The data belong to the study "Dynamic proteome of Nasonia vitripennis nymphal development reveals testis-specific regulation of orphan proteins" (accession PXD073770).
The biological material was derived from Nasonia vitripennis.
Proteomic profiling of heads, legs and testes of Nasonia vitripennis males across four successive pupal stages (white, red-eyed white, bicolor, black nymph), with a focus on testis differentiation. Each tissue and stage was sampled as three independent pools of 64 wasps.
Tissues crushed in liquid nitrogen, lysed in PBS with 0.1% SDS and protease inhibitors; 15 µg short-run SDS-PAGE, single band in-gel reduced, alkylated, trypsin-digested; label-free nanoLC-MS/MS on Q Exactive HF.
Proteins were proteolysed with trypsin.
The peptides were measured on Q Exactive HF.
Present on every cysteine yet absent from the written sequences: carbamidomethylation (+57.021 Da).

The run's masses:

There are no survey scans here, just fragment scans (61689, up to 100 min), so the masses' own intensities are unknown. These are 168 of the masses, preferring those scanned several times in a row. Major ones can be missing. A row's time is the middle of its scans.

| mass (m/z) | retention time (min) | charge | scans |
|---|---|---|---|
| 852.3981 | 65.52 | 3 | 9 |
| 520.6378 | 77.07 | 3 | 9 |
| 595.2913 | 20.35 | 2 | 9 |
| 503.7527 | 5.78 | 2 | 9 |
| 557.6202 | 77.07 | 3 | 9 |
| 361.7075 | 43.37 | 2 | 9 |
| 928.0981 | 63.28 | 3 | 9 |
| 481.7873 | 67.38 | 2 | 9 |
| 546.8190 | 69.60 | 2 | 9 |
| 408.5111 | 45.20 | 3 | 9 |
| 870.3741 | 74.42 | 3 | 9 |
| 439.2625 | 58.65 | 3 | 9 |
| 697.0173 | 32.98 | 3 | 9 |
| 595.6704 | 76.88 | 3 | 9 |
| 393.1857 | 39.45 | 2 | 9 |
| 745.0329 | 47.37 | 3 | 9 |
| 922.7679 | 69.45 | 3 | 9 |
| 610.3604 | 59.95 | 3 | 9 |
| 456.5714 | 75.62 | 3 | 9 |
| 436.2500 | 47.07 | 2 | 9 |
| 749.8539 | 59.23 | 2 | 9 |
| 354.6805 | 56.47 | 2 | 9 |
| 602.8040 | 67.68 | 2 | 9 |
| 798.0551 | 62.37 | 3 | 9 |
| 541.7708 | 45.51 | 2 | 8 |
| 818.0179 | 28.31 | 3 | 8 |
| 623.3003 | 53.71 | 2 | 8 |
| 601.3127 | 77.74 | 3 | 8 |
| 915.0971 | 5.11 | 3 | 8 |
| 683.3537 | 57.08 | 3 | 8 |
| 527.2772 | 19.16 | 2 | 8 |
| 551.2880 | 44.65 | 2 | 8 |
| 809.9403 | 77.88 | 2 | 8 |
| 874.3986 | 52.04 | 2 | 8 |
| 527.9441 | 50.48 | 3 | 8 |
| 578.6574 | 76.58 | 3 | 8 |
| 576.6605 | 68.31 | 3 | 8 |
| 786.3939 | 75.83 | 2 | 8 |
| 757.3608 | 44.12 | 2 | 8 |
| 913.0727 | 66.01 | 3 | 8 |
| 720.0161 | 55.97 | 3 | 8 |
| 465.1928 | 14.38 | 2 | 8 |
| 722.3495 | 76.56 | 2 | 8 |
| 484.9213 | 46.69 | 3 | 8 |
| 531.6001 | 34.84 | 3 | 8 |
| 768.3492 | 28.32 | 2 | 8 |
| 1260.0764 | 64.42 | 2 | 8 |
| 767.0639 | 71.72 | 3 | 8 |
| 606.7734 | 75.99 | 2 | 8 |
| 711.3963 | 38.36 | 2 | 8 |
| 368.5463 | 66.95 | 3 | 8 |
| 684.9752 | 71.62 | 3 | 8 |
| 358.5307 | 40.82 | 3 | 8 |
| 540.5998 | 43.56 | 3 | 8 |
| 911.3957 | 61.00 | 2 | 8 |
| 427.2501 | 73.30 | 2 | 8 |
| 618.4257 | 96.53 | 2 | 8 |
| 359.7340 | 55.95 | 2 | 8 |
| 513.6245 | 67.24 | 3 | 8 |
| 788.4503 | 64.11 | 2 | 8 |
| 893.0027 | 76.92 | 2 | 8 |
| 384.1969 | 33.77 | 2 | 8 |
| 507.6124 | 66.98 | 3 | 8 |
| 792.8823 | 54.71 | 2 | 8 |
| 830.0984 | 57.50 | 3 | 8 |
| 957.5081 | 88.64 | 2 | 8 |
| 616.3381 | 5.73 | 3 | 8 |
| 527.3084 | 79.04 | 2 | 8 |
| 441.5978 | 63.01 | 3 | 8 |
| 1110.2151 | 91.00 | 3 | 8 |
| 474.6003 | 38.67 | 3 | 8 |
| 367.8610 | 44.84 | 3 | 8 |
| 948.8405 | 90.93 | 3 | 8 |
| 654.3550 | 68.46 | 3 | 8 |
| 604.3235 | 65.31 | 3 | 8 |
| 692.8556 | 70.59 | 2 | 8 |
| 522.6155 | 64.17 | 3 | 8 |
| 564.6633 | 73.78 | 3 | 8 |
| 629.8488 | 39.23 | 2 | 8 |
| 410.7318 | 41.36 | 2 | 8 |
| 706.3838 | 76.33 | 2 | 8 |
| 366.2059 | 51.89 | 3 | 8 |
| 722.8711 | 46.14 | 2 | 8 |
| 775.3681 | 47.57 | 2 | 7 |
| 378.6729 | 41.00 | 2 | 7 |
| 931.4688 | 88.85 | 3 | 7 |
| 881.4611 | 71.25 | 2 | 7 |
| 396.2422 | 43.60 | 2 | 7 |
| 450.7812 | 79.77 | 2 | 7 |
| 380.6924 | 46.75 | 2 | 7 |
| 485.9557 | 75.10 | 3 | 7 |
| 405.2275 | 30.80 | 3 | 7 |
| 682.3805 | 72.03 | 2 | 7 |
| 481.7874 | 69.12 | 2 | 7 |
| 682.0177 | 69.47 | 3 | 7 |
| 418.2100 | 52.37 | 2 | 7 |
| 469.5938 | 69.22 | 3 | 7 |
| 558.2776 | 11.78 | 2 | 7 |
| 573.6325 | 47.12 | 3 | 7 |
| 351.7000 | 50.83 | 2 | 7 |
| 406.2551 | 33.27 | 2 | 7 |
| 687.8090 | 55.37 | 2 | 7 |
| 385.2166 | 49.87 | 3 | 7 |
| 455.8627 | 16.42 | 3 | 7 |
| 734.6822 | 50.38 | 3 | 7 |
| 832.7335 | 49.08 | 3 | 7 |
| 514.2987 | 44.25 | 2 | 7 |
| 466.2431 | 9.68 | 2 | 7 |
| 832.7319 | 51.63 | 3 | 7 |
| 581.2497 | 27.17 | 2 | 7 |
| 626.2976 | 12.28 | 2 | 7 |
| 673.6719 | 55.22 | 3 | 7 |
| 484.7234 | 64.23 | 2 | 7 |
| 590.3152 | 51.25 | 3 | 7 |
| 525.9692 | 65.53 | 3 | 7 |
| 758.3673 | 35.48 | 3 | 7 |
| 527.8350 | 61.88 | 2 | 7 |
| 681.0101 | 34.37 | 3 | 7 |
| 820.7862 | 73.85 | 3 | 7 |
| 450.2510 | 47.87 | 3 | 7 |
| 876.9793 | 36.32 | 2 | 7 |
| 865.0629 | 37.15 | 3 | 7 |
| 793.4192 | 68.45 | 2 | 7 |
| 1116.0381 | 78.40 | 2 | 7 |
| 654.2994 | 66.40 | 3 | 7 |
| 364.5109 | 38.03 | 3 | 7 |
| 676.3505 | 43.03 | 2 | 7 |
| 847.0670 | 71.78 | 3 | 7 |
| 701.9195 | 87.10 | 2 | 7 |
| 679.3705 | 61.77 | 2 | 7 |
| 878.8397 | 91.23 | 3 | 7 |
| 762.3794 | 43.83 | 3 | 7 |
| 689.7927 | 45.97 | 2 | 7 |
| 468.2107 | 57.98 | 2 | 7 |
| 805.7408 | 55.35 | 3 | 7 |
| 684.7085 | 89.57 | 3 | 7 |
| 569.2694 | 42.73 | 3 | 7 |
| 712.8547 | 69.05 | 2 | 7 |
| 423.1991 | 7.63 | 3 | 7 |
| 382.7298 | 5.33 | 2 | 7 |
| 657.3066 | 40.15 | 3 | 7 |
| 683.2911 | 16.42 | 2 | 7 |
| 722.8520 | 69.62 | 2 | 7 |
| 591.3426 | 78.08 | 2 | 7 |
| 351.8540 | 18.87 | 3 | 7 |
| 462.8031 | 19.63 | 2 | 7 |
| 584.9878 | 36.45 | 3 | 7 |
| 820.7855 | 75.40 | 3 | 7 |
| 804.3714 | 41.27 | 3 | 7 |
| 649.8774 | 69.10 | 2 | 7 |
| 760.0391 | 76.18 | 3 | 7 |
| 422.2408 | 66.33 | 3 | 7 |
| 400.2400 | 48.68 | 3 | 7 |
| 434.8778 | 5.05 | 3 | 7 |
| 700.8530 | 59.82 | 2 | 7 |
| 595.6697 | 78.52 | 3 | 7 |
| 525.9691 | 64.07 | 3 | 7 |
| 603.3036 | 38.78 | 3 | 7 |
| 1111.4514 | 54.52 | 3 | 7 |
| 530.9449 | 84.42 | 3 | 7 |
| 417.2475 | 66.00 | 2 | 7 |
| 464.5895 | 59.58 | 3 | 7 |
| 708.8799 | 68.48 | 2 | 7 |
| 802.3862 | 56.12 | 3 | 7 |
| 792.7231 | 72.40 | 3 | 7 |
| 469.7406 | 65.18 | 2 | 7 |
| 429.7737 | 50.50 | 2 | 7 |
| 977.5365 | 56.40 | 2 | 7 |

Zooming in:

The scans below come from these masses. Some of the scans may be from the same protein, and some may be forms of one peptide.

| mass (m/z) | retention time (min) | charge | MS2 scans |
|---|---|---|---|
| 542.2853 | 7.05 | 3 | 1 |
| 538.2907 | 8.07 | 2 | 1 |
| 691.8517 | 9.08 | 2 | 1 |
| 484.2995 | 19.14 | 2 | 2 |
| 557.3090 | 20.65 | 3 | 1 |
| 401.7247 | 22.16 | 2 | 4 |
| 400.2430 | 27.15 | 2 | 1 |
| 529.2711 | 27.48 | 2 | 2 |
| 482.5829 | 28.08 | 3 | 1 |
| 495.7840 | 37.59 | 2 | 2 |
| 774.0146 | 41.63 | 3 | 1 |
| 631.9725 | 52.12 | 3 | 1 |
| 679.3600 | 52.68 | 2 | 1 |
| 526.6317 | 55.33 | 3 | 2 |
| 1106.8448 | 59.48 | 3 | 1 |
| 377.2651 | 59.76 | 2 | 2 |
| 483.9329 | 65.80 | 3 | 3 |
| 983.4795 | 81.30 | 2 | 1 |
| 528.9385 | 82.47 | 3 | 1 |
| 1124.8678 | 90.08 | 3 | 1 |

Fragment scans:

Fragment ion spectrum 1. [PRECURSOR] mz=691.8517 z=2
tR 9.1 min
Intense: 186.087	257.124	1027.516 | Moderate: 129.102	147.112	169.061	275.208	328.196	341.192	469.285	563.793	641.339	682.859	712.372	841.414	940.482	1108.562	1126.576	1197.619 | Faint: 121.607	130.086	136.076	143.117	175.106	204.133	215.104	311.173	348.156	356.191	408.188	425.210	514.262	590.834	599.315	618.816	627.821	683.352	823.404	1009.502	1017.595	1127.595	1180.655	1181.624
Assignment: GQAVSVEAGDKHGK
How sure: 99%
Assigned peaks: 147.112 [y1] | 204.133 [y2] | 341.192 [y3] | 469.285 [y4] | 641.339 [y6] | 712.372 [y7] | 841.414 [y8] | 940.482 [y9] | 1027.516 [y10] | 514.262 [y10^2+] | 1126.576 [y11] | 563.793 [y11^2+] | 1197.619 [y12] | 599.315 [y12^2+] | 186.087 [b2] | 257.124 [b3] | 356.191 [b4] | 129.102 [y1-H2O] | 130.086 [y1-NH3] | 823.404 [y8-H2O] | 1009.502 [y10-H2O] | 1108.562 [y11-H2O] | 169.061 [b2-NH3] | 425.210 [b5-H2O] | 328.196 [a4]

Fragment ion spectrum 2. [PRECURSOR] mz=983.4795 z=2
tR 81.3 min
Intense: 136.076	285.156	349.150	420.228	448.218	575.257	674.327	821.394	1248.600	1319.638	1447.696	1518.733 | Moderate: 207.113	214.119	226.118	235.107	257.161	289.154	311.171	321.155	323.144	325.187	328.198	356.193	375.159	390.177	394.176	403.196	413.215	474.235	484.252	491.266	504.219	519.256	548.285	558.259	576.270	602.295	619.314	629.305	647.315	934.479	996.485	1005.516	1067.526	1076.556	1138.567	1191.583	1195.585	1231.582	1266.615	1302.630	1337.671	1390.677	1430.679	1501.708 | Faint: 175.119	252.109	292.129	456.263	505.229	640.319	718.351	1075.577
Assignment: YAGGVAGAAGDAALFVANHAY
How sure: 99%
Assigned peaks: 390.177 [y3] | 504.219 [y4] | 575.257 [y5] | 674.327 [y6] | 821.394 [y7] | 934.479 [y8] | 1005.516 [y9] | 1076.556 [y10] | 1191.583 [y11] | 1248.600 [y12] | 1319.638 [y13] | 1390.677 [y14] | 1447.696 [y15] | 1518.733 [y16] | 235.107 [b2] | 292.129 [b3] | 349.150 [b4] | 448.218 [b5] | 519.256 [b6] | 647.315 [b8] | 718.351 [b9] | 1231.582 [y12-NH3] | 1430.679 [y15-NH3] | 1501.708 [y16-NH3] | 629.305 [b8-H2O] | 207.113 [a2] | 321.155 [a4] | 214.119 [internal-GGV] | 252.109 [internal-NH] | 285.156 [internal-VAN] | 323.144 [internal-ANH] | 136.076 [Y immonium]

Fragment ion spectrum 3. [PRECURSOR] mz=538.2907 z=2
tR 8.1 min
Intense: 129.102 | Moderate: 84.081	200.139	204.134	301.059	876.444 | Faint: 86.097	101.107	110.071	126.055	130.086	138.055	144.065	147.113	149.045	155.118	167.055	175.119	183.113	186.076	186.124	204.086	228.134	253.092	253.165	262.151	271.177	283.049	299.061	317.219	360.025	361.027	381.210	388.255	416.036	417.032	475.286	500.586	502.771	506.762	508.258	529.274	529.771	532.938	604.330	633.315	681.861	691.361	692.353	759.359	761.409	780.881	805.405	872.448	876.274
Assignment: AKANSESALGK
How sure: 99%
Assigned peaks: 147.113 [y1] | 204.134 [y2] | 317.219 [y3] | 388.255 [y4] | 475.286 [y5] | 604.330 [y6] | 691.361 [y7] | 805.405 [y8] | 876.444 [y9] | 502.771 [y10^2+] | 200.139 [b2] | 271.177 [b3] | 759.359 [b8] | 872.448 [b9] | 129.102 [y1-H2O] | 130.086 [y1-NH3] | 186.124 [y2-H2O] | 183.113 [b2-NH3] | 253.165 [b3-H2O] | 84.081 [K-NH3 immonium] | 86.097 [L/I immonium] | 101.107 [K immonium]

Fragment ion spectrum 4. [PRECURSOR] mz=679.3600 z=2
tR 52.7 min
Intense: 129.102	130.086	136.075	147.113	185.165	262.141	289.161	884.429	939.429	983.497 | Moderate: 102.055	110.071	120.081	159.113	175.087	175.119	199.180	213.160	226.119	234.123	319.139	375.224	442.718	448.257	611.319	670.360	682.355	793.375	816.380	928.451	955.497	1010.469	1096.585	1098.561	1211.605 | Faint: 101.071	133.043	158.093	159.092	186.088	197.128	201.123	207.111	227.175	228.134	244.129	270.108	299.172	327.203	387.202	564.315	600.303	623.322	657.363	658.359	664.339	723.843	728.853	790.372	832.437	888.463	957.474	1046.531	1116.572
Assignment: no peptide assigned

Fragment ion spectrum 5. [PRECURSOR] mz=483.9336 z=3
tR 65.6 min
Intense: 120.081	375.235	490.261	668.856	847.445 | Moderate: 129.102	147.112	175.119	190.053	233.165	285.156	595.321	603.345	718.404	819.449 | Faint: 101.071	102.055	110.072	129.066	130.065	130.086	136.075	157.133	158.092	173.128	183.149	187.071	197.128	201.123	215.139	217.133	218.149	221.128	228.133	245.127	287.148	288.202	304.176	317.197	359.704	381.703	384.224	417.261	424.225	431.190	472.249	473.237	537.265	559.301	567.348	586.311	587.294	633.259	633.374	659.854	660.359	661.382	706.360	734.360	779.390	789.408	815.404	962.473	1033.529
Assignment: LFRPFGEIDSIR
How sure: 99%
Assigned peaks: 175.119 [y1] | 288.202 [y2] | 375.235 [y3] | 490.261 [y4] | 603.345 [y5] | 789.408 [y7] | 1033.529 [y9] | 595.321 [y10^2+] | 668.856 [y11^2+] | 417.261 [b3] | 661.382 [b5] | 718.404 [b6] | 359.704 [b6^2+] | 847.445 [b7] | 424.225 [b7^2+] | 158.092 [y1-NH3] | 472.249 [y4-H2O] | 473.237 [y4-NH3] | 659.854 [y11-H2O^2+] | 233.165 [a2] | 819.449 [a7] | 173.128 [internal-SI-CO] | 187.071 [internal-GE] | 201.123 [internal-SI] | 217.133 [internal-PF-CO] | 245.127 [internal-PF] | 304.176 [internal-FR] | 431.190 [internal-PFGE] | 102.055 [E immonium] | 120.081 [F immonium] | 660.359 [y11-H2O^2+ isotope]

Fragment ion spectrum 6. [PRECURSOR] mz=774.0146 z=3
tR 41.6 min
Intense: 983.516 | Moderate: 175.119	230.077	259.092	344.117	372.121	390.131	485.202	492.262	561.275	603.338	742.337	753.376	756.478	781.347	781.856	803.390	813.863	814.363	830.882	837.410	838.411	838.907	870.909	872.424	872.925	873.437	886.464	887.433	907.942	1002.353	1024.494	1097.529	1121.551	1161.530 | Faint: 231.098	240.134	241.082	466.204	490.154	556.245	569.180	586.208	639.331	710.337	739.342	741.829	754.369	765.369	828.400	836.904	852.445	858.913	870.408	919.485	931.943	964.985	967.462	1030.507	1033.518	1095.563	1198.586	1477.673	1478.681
Assignment: none found

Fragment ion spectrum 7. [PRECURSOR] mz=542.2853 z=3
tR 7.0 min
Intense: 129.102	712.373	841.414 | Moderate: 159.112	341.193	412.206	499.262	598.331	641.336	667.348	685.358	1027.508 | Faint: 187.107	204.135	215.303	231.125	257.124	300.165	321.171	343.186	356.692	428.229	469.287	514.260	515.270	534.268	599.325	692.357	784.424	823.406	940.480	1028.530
Compared with scan 1, this peptide measures about 242.15 Da heavier. Shared peaks include that scan's y4, y6, y7, y8, y9, y10, y10^2+ and y12^2+. Moved by the same mass: that scan's b2 to 428.229 (b5 here), b3 to 499.262 (b6 here), b4 to 598.331 (b7 here).
Assignment: GGKGQAVSVEAGDKHGK
How sure: 99%
Assigned peaks: 204.135 [y2] | 341.193 [y3] | 469.287 [y4] | 641.336 [y6] | 321.171 [y6^2+] | 712.373 [y7] | 356.692 [y7^2+] | 841.414 [y8] | 940.480 [y9] | 1027.508 [y10] | 514.260 [y10^2+] | 599.325 [y12^2+] | 300.165 [b4] | 428.229 [b5] | 499.262 [b6] | 598.331 [b7] | 685.358 [b8] | 343.186 [b8^2+] | 784.424 [b9] | 129.102 [y1-H2O] | 187.107 [y2-NH3] | 823.406 [y8-H2O] | 412.206 [y8-H2O^2+] | 667.348 [b8-H2O] | 257.124 [internal-GQA]

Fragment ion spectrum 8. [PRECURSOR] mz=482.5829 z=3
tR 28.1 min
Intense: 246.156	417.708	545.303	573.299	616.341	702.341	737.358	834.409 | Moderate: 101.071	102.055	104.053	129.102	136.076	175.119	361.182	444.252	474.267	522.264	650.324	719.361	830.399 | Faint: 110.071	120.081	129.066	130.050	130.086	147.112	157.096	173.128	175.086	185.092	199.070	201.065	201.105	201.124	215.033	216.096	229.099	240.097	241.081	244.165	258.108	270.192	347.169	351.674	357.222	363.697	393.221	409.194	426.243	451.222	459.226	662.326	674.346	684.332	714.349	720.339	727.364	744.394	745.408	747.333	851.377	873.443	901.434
Assignment: RLSSEEQAALDAR
How sure: 99%
Assigned peaks: 175.119 [y1] | 246.156 [y2] | 361.182 [y3] | 474.267 [y4] | 545.303 [y5] | 616.341 [y6] | 744.394 [y7] | 873.443 [y8] | 270.192 [b2] | 357.222 [b3] | 444.252 [b4] | 573.299 [b5] | 702.341 [b6] | 351.674 [b6^2+] | 830.399 [b7] | 901.434 [b8] | 451.222 [b8^2+] | 363.697 [y7-H2O^2+] | 426.243 [b4-H2O] | 684.332 [b6-H2O] | 674.346 [a6] | 173.128 [internal-LS-CO] | 201.124 [internal-LS] | 240.097 [internal-EQ-H2O] | 258.108 [internal-EQ] | 101.071 [Q immonium] | 102.055 [E immonium]

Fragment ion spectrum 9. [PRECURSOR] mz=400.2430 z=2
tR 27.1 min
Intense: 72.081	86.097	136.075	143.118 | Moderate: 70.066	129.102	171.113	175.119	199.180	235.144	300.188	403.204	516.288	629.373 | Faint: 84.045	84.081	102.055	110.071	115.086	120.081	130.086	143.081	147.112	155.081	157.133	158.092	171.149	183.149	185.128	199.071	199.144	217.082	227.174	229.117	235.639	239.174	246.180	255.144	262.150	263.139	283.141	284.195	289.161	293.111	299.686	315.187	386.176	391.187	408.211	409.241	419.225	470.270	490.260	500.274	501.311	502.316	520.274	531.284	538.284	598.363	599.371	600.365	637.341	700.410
Assignment: VALINNR
How sure: 98%
Assigned peaks: 175.119 [y1] | 289.161 [y2] | 403.204 [y3] | 516.288 [y4] | 629.373 [y5] | 315.187 [y5^2+] | 700.410 [y6] | 171.113 [b2] | 284.195 [b3] | 158.092 [y1-NH3] | 386.176 [y3-NH3] | 143.118 [a2] | 157.133 [internal-AL-CO] | 185.128 [internal-AL] | 199.180 [internal-LI-CO] | 227.174 [internal-LI] | 72.081 [V immonium] | 86.097 [L/I immonium]

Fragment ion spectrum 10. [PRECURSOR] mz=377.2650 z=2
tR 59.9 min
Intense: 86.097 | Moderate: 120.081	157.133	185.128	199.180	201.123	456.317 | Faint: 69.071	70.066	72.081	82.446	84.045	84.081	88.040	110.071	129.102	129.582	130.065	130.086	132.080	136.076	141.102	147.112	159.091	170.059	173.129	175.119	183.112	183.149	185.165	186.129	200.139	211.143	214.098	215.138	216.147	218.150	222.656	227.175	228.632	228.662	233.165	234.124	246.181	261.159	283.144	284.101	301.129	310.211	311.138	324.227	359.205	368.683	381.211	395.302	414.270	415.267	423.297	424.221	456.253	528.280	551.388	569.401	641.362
Assignment: ALLPLVK
How sure: 40%
Alternatives: AIIPIVK - 40%; something unlisted - 20%
The sequence fits with Ile and with Leu.
Assigned peaks, assuming the first: 147.112 [y1] | 246.181 [y2] | 456.317 [y4] | 228.662 [y4^2+] | 569.401 [y5] | 185.128 [b2] | 129.102 [y1-H2O] | 130.086 [y1-NH3] | 157.133 [a2] | 183.149 [internal-LP-CO] | 199.180 [internal-LL-CO] | 211.143 [internal-LP] | 227.175 [internal-LL] | 310.211 [internal-PLV] | 324.227 [internal-LLP] | 423.297 [internal-LPLV] | 70.066 [P immonium] | 72.081 [V immonium] | 84.081 [K-NH3 immonium] | 86.097 [L/I immonium] | 186.129 [b2 isotope]

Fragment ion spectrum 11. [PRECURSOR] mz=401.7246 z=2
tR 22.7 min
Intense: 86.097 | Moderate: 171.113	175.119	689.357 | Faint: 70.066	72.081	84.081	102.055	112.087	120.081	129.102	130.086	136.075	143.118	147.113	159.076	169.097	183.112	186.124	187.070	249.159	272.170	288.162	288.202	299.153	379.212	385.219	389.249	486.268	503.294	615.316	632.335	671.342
Assignment: LGENTLR
How sure: 99%
Assigned peaks: 175.119 [y1] | 288.202 [y2] | 389.249 [y3] | 503.294 [y4] | 632.335 [y5] | 689.357 [y6] | 171.113 [b2] | 486.268 [y4-NH3] | 671.342 [y6-H2O] | 143.118 [a2] | 159.076 [internal-GE-CO] | 187.070 [internal-GE] | 86.097 [L/I immonium] | 102.055 [E immonium] | 112.087 [R-NH3 immonium]

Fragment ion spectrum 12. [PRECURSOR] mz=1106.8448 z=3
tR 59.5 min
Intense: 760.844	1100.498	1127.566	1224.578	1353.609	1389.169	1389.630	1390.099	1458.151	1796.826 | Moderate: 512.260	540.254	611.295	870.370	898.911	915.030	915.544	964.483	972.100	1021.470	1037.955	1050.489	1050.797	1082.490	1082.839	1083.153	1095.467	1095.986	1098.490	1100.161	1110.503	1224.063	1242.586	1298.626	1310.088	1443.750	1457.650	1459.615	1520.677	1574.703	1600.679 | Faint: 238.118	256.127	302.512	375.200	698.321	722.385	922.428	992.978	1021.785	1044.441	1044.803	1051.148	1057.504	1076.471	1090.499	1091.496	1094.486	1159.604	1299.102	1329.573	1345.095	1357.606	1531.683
Assignment: unidentified

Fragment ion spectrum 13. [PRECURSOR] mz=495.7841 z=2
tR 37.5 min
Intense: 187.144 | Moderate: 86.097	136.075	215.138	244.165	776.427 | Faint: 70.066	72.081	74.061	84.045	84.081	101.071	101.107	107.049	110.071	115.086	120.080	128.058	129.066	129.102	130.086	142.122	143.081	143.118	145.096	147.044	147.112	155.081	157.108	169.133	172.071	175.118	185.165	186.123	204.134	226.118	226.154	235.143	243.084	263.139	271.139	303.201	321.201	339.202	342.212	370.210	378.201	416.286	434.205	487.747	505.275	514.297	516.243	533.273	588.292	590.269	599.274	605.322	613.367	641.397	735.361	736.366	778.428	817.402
Assignment: TIYVGNVPK
How sure: 99%
Assigned peaks: 147.112 [y1] | 244.165 [y2] | 514.297 [y5] | 613.367 [y6] | 776.427 [y7] | 215.138 [b2] | 378.201 [b3] | 129.102 [y1-H2O] | 130.086 [y1-NH3] | 226.154 [y2-H2O] | 74.061 [a1] | 187.144 [a2] | 172.071 [internal-GN] | 235.143 [internal-YV-CO] | 263.139 [internal-YV] | 271.139 [internal-VGN] | 370.210 [internal-VGNV] | 434.205 [internal-YVGN] | 70.066 [P immonium] | 72.081 [V immonium] | 84.081 [K-NH3 immonium] | 86.097 [L/I immonium] | 101.107 [K immonium] | 136.075 [Y immonium]

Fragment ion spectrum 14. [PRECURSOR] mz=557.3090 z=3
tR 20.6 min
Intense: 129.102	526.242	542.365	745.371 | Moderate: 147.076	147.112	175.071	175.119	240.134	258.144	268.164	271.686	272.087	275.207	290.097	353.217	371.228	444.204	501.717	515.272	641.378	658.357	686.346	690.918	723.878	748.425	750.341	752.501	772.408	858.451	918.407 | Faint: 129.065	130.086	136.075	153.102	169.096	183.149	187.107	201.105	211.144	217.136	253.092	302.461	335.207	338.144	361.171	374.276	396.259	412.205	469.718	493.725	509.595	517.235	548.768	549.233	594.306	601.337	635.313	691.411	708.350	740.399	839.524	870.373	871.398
Assignment: SSDVGEKQSPLPAVKK
How sure: 99%
Assigned peaks: 147.112 [y1] | 275.207 [y2] | 374.276 [y3] | 542.365 [y5] | 271.686 [y5^2+] | 752.501 [y7] | 641.378 [y12^2+] | 690.918 [y13^2+] | 748.425 [y14^2+] | 175.071 [b2] | 290.097 [b3] | 918.407 [b9] | 129.102 [y1-H2O] | 130.086 [y1-NH3] | 272.087 [b3-H2O] | 147.076 [a2] | 268.164 [internal-PAV] | 396.259 [internal-PAVK]

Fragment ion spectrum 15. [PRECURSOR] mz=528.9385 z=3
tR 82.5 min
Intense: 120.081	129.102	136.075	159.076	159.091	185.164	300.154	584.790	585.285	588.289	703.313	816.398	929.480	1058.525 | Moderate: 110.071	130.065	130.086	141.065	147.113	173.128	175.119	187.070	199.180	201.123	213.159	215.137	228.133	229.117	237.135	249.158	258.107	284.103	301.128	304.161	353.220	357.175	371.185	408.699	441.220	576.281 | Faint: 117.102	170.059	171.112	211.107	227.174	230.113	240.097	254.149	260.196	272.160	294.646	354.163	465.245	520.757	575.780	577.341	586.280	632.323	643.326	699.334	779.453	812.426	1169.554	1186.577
Assignment: ADLVQELLDFHER
How sure: 99%
Assigned peaks: 175.119 [y1] | 304.161 [y2] | 441.220 [y3] | 588.289 [y4] | 294.646 [y4^2+] | 703.313 [y5] | 816.398 [y6] | 408.699 [y6^2+] | 929.480 [y7] | 465.245 [y7^2+] | 1058.525 [y8] | 1186.577 [y9] | 643.326 [y10^2+] | 187.070 [b2] | 300.154 [b3] | 520.757 [y8-H2O^2+] | 1169.554 [y9-NH3] | 584.790 [y9-H2O^2+] | 585.285 [y9-NH3^2+] | 632.323 [b11-H2O^2+] | 159.076 [a2] | 272.160 [a3] | 185.164 [internal-LV-CO] | 199.180 [internal-LL-CO] | 201.123 [internal-DL-CO] | 213.159 [internal-LV] | 227.174 [internal-LL] | 228.133 [internal-VQ] | 229.117 [internal-DL] | 230.113 [internal-QE-CO] | 240.097 [internal-QE-H2O] | 258.107 [internal-QE] | 357.175 [internal-VQE] | 110.071 [H immonium] | 120.081 [F immonium]

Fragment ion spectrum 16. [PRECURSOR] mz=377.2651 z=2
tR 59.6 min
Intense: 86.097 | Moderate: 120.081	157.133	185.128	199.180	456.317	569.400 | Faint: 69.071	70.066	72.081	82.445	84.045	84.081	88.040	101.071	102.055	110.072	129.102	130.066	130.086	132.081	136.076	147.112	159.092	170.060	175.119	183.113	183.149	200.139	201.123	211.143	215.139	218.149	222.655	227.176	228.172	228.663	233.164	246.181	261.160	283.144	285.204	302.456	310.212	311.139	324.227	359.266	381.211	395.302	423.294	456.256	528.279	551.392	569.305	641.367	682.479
Assignment: ALLPLVK
How sure: 50%
Alternatives: AIIPIVK - 50%
The sequence fits with Ile and with Leu.
Assigned peaks, assuming the first: 147.112 [y1] | 246.181 [y2] | 359.266 [y3] | 456.317 [y4] | 228.663 [y4^2+] | 569.400 [y5] | 285.204 [y5^2+] | 682.479 [y6] | 185.128 [b2] | 129.102 [y1-H2O] | 130.086 [y1-NH3] | 228.172 [y2-H2O] | 157.133 [a2] | 183.149 [internal-LP-CO] | 199.180 [internal-LL-CO] | 211.143 [internal-LP] | 227.176 [internal-LL] | 310.212 [internal-PLV] | 324.227 [internal-LLP] | 423.294 [internal-LPLV] | 70.066 [P immonium] | 72.081 [V immonium] | 84.081 [K-NH3 immonium] | 86.097 [L/I immonium]

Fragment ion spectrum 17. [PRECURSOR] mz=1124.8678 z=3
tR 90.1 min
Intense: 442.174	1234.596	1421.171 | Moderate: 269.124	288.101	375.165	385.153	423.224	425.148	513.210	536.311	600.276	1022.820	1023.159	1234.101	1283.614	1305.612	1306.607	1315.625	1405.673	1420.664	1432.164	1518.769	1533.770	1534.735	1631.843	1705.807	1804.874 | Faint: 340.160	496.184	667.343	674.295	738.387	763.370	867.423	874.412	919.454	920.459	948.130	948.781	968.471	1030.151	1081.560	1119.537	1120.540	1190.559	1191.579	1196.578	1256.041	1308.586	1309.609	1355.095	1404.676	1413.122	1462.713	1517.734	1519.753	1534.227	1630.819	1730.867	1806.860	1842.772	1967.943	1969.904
Assignment: none found

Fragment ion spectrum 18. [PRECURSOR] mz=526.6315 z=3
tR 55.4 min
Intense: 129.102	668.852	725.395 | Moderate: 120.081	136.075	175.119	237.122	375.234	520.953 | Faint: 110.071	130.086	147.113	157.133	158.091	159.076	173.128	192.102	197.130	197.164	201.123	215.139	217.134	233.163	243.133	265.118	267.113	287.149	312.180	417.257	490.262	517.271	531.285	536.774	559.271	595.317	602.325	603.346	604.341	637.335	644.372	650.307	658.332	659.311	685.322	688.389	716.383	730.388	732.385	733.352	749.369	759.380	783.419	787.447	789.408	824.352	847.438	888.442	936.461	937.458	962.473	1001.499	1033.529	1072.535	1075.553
Compared with scan 5, the neutral mass is about 128.09 Da heavier. Recurring here: scan 5's y1, y3, y4, y5, y7, y9, y10^2+ and y11^2+.
Assignment: KLFRPFGEIDSIR
How sure: 99%
Assigned peaks: 175.119 [y1] | 375.234 [y3] | 490.262 [y4] | 603.346 [y5] | 732.385 [y6] | 789.408 [y7] | 1033.529 [y9] | 517.271 [y9^2+] | 595.317 [y10^2+] | 668.852 [y11^2+] | 725.395 [y12^2+] | 602.325 [b10^2+] | 158.091 [y1-NH3] | 237.122 [y4-NH3^2+] | 716.383 [y12-H2O^2+] | 637.335 [b11-NH3^2+] | 520.953 [parent-NH3^3+] | 173.128 [internal-SI-CO] | 201.123 [internal-SI] | 215.139 [internal-EI-CO] | 243.133 [internal-EI] | 417.257 [internal-LFR] | 120.081 [F immonium]

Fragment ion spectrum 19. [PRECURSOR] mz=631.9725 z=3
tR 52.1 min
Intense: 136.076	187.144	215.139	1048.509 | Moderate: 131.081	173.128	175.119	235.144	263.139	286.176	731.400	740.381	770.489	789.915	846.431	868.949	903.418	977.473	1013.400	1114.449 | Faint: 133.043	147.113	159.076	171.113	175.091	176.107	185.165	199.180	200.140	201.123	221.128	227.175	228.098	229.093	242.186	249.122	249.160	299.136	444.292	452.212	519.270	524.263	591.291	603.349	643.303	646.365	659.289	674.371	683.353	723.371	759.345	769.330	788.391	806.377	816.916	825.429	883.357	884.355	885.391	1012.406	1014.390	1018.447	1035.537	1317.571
Assignment: unassigned

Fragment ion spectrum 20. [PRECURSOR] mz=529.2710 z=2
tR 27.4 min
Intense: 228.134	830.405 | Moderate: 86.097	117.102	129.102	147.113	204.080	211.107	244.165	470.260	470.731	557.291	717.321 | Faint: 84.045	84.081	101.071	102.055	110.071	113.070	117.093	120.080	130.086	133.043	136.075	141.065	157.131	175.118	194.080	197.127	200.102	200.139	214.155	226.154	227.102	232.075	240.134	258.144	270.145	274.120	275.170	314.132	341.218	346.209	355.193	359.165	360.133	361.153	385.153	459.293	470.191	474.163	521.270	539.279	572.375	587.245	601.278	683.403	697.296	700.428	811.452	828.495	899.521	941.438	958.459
Assignment: VQICSPEPK
How sure: 99%
Assigned peaks: 147.113 [y1] | 244.165 [y2] | 470.260 [y4] | 557.291 [y5] | 717.321 [y6] | 359.165 [y6^2+] | 830.405 [y7] | 958.459 [y8] | 228.134 [b2] | 341.218 [b3] | 129.102 [y1-H2O] | 130.086 [y1-NH3] | 226.154 [y2-H2O] | 355.193 [y3-H2O] | 539.279 [y5-H2O] | 270.145 [y5-H2O^2+] | 941.438 [y8-NH3] | 470.731 [y8-H2O^2+] | 211.107 [b2-NH3] | 200.139 [a2] | 227.102 [internal-PE] | 274.120 [internal-IC] | 314.132 [internal-SPE] | 361.153 [internal-ICS] | 474.163 [internal-CSPE] | 84.045 [E-H2O immonium] | 84.081 [K-NH3 immonium] | 86.097 [L/I immonium] | 101.071 [Q immonium] | 102.055 [E immonium] | 133.043 [C(cam) immonium]

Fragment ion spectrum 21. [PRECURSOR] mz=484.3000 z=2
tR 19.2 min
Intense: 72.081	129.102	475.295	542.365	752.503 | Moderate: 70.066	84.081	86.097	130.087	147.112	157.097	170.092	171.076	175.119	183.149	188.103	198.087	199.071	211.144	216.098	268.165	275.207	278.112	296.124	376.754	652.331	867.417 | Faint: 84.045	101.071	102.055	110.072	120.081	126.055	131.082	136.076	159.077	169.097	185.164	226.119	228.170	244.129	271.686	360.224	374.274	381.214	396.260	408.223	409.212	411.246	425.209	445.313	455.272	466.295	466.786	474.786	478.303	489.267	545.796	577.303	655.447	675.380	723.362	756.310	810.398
Against scan 14, the neutral mass is about 702.32 Da lighter. The peaks in common include scan 14's y1, y2, y3, y5, y5^2+ and y7.
Assignment: QSPLPAVKK
How sure: 99%
Assigned peaks: 147.112 [y1] | 275.207 [y2] | 374.274 [y3] | 445.313 [y4] | 542.365 [y5] | 271.686 [y5^2+] | 655.447 [y6] | 752.503 [y7] | 376.754 [y7^2+] | 216.098 [b2] | 411.246 [b8^2+] | 129.102 [y1-H2O] | 130.087 [y1-NH3] | 198.087 [b2-H2O] | 199.071 [b2-NH3] | 296.124 [b3-NH3] | 408.223 [b4-H2O] | 409.212 [b4-NH3] | 675.380 [b7-H2O] | 101.071 [a1] | 188.103 [a2] | 475.295 [parent-H2O^2+] | 169.097 [internal-PA] | 183.149 [internal-PL-CO] | 211.144 [internal-PL] | 228.170 [internal-VK] | 268.165 [internal-PAV] | 396.260 [internal-PAVK] | 478.303 [internal-PLPAV] | 70.066 [P immonium] | 72.081 [V immonium] | 84.045 [Q-NH3 immonium] | 84.081 [K-NH3 immonium] | 86.097 [L/I immonium]
Likely interfering peptide: VGSAYENVK (2+, m/z 483.75): 157.097 [b2] | 244.129 [b3] | 360.224 [y3] | 489.267 [y4] | 652.331 [y5] | 723.362 [y6] | 810.398 [y7] | 867.417 [y8]

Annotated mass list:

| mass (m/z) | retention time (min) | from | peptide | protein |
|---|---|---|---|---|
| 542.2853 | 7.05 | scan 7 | GGKGQAVSVEAGDKHGK | RRM domain-containing protein (A0A7M7Q6E7) |
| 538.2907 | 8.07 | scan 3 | AKANSESALGK | Fructose-bisphosphate aldolase (A0A7M6UVM6) |
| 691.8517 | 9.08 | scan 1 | GQAVSVEAGDKHGK | RRM domain-containing protein (A0A7M7Q6E7) |
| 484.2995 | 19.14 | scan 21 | QSPLPAVKK | RRM domain-containing protein (A0A7M7Q6E7) |
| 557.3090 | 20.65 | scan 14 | SSDVGEKQSPLPAVKK | RRM domain-containing protein (A0A7M7Q6E7) |
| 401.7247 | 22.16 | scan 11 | LGENTLR | RRM domain-containing protein (A0A7M7Q6E7) |
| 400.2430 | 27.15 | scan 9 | VALINNR | RRM domain-containing protein (A0A7M7Q6E7) |
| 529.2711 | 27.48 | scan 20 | VQICSPEPK | RRM domain-containing protein (A0A7M7Q6E7) |
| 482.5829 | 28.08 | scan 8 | RLSSEEQAALDAR | RRM domain-containing protein (A0A7M7Q6E7) |
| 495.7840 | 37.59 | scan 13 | TIYVGNVPK | RRM domain-containing protein (A0A7M7Q6E7) |
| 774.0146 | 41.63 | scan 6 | unassigned | - |
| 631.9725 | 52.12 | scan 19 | unassigned | - |
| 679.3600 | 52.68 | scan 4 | unassigned | - |
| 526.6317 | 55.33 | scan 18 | KLFRPFGEIDSIR | RRM domain-containing protein (A0A7M7Q6E7) |
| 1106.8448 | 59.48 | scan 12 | unassigned | - |
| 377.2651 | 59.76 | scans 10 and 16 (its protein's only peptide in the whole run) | ALLPLVK (I or L uncertain) | tRNA (adenine(58)-N(1))-methyltransferase non-catalytic subunit TRM6 (A0A7M7HBL6) (rests on one peptide) |
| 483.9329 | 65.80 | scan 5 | LFRPFGEIDSIR | RRM domain-containing protein (A0A7M7Q6E7) |
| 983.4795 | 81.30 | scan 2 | YAGGVAGAAGDAALFVANHAY | Fructose-bisphosphate aldolase (A0A7M6UVM6) |
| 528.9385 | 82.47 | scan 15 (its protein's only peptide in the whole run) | ADLVQELLDFHER | tRNA dimethylallyltransferase (A0A7M7IYK4) (rests on one peptide) |
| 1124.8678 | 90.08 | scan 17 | unassigned | - |

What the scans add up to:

- Scans 1, 5, 7, 8, 9, 11, 13, 14, 18, 20 and 21: 11 peptides of RRM domain-containing protein (A0A7M7Q6E7). These scans cover residues 41-47, 321-342, 351-363, 415-421, 507-515, 539-555 and 570-585 of its 627 residues.
- Scans 2 and 3: 2 peptides of Fructose-bisphosphate aldolase (100118253, A0A7M6UVM6). These scans cover residues 334-365 of its 365 residues.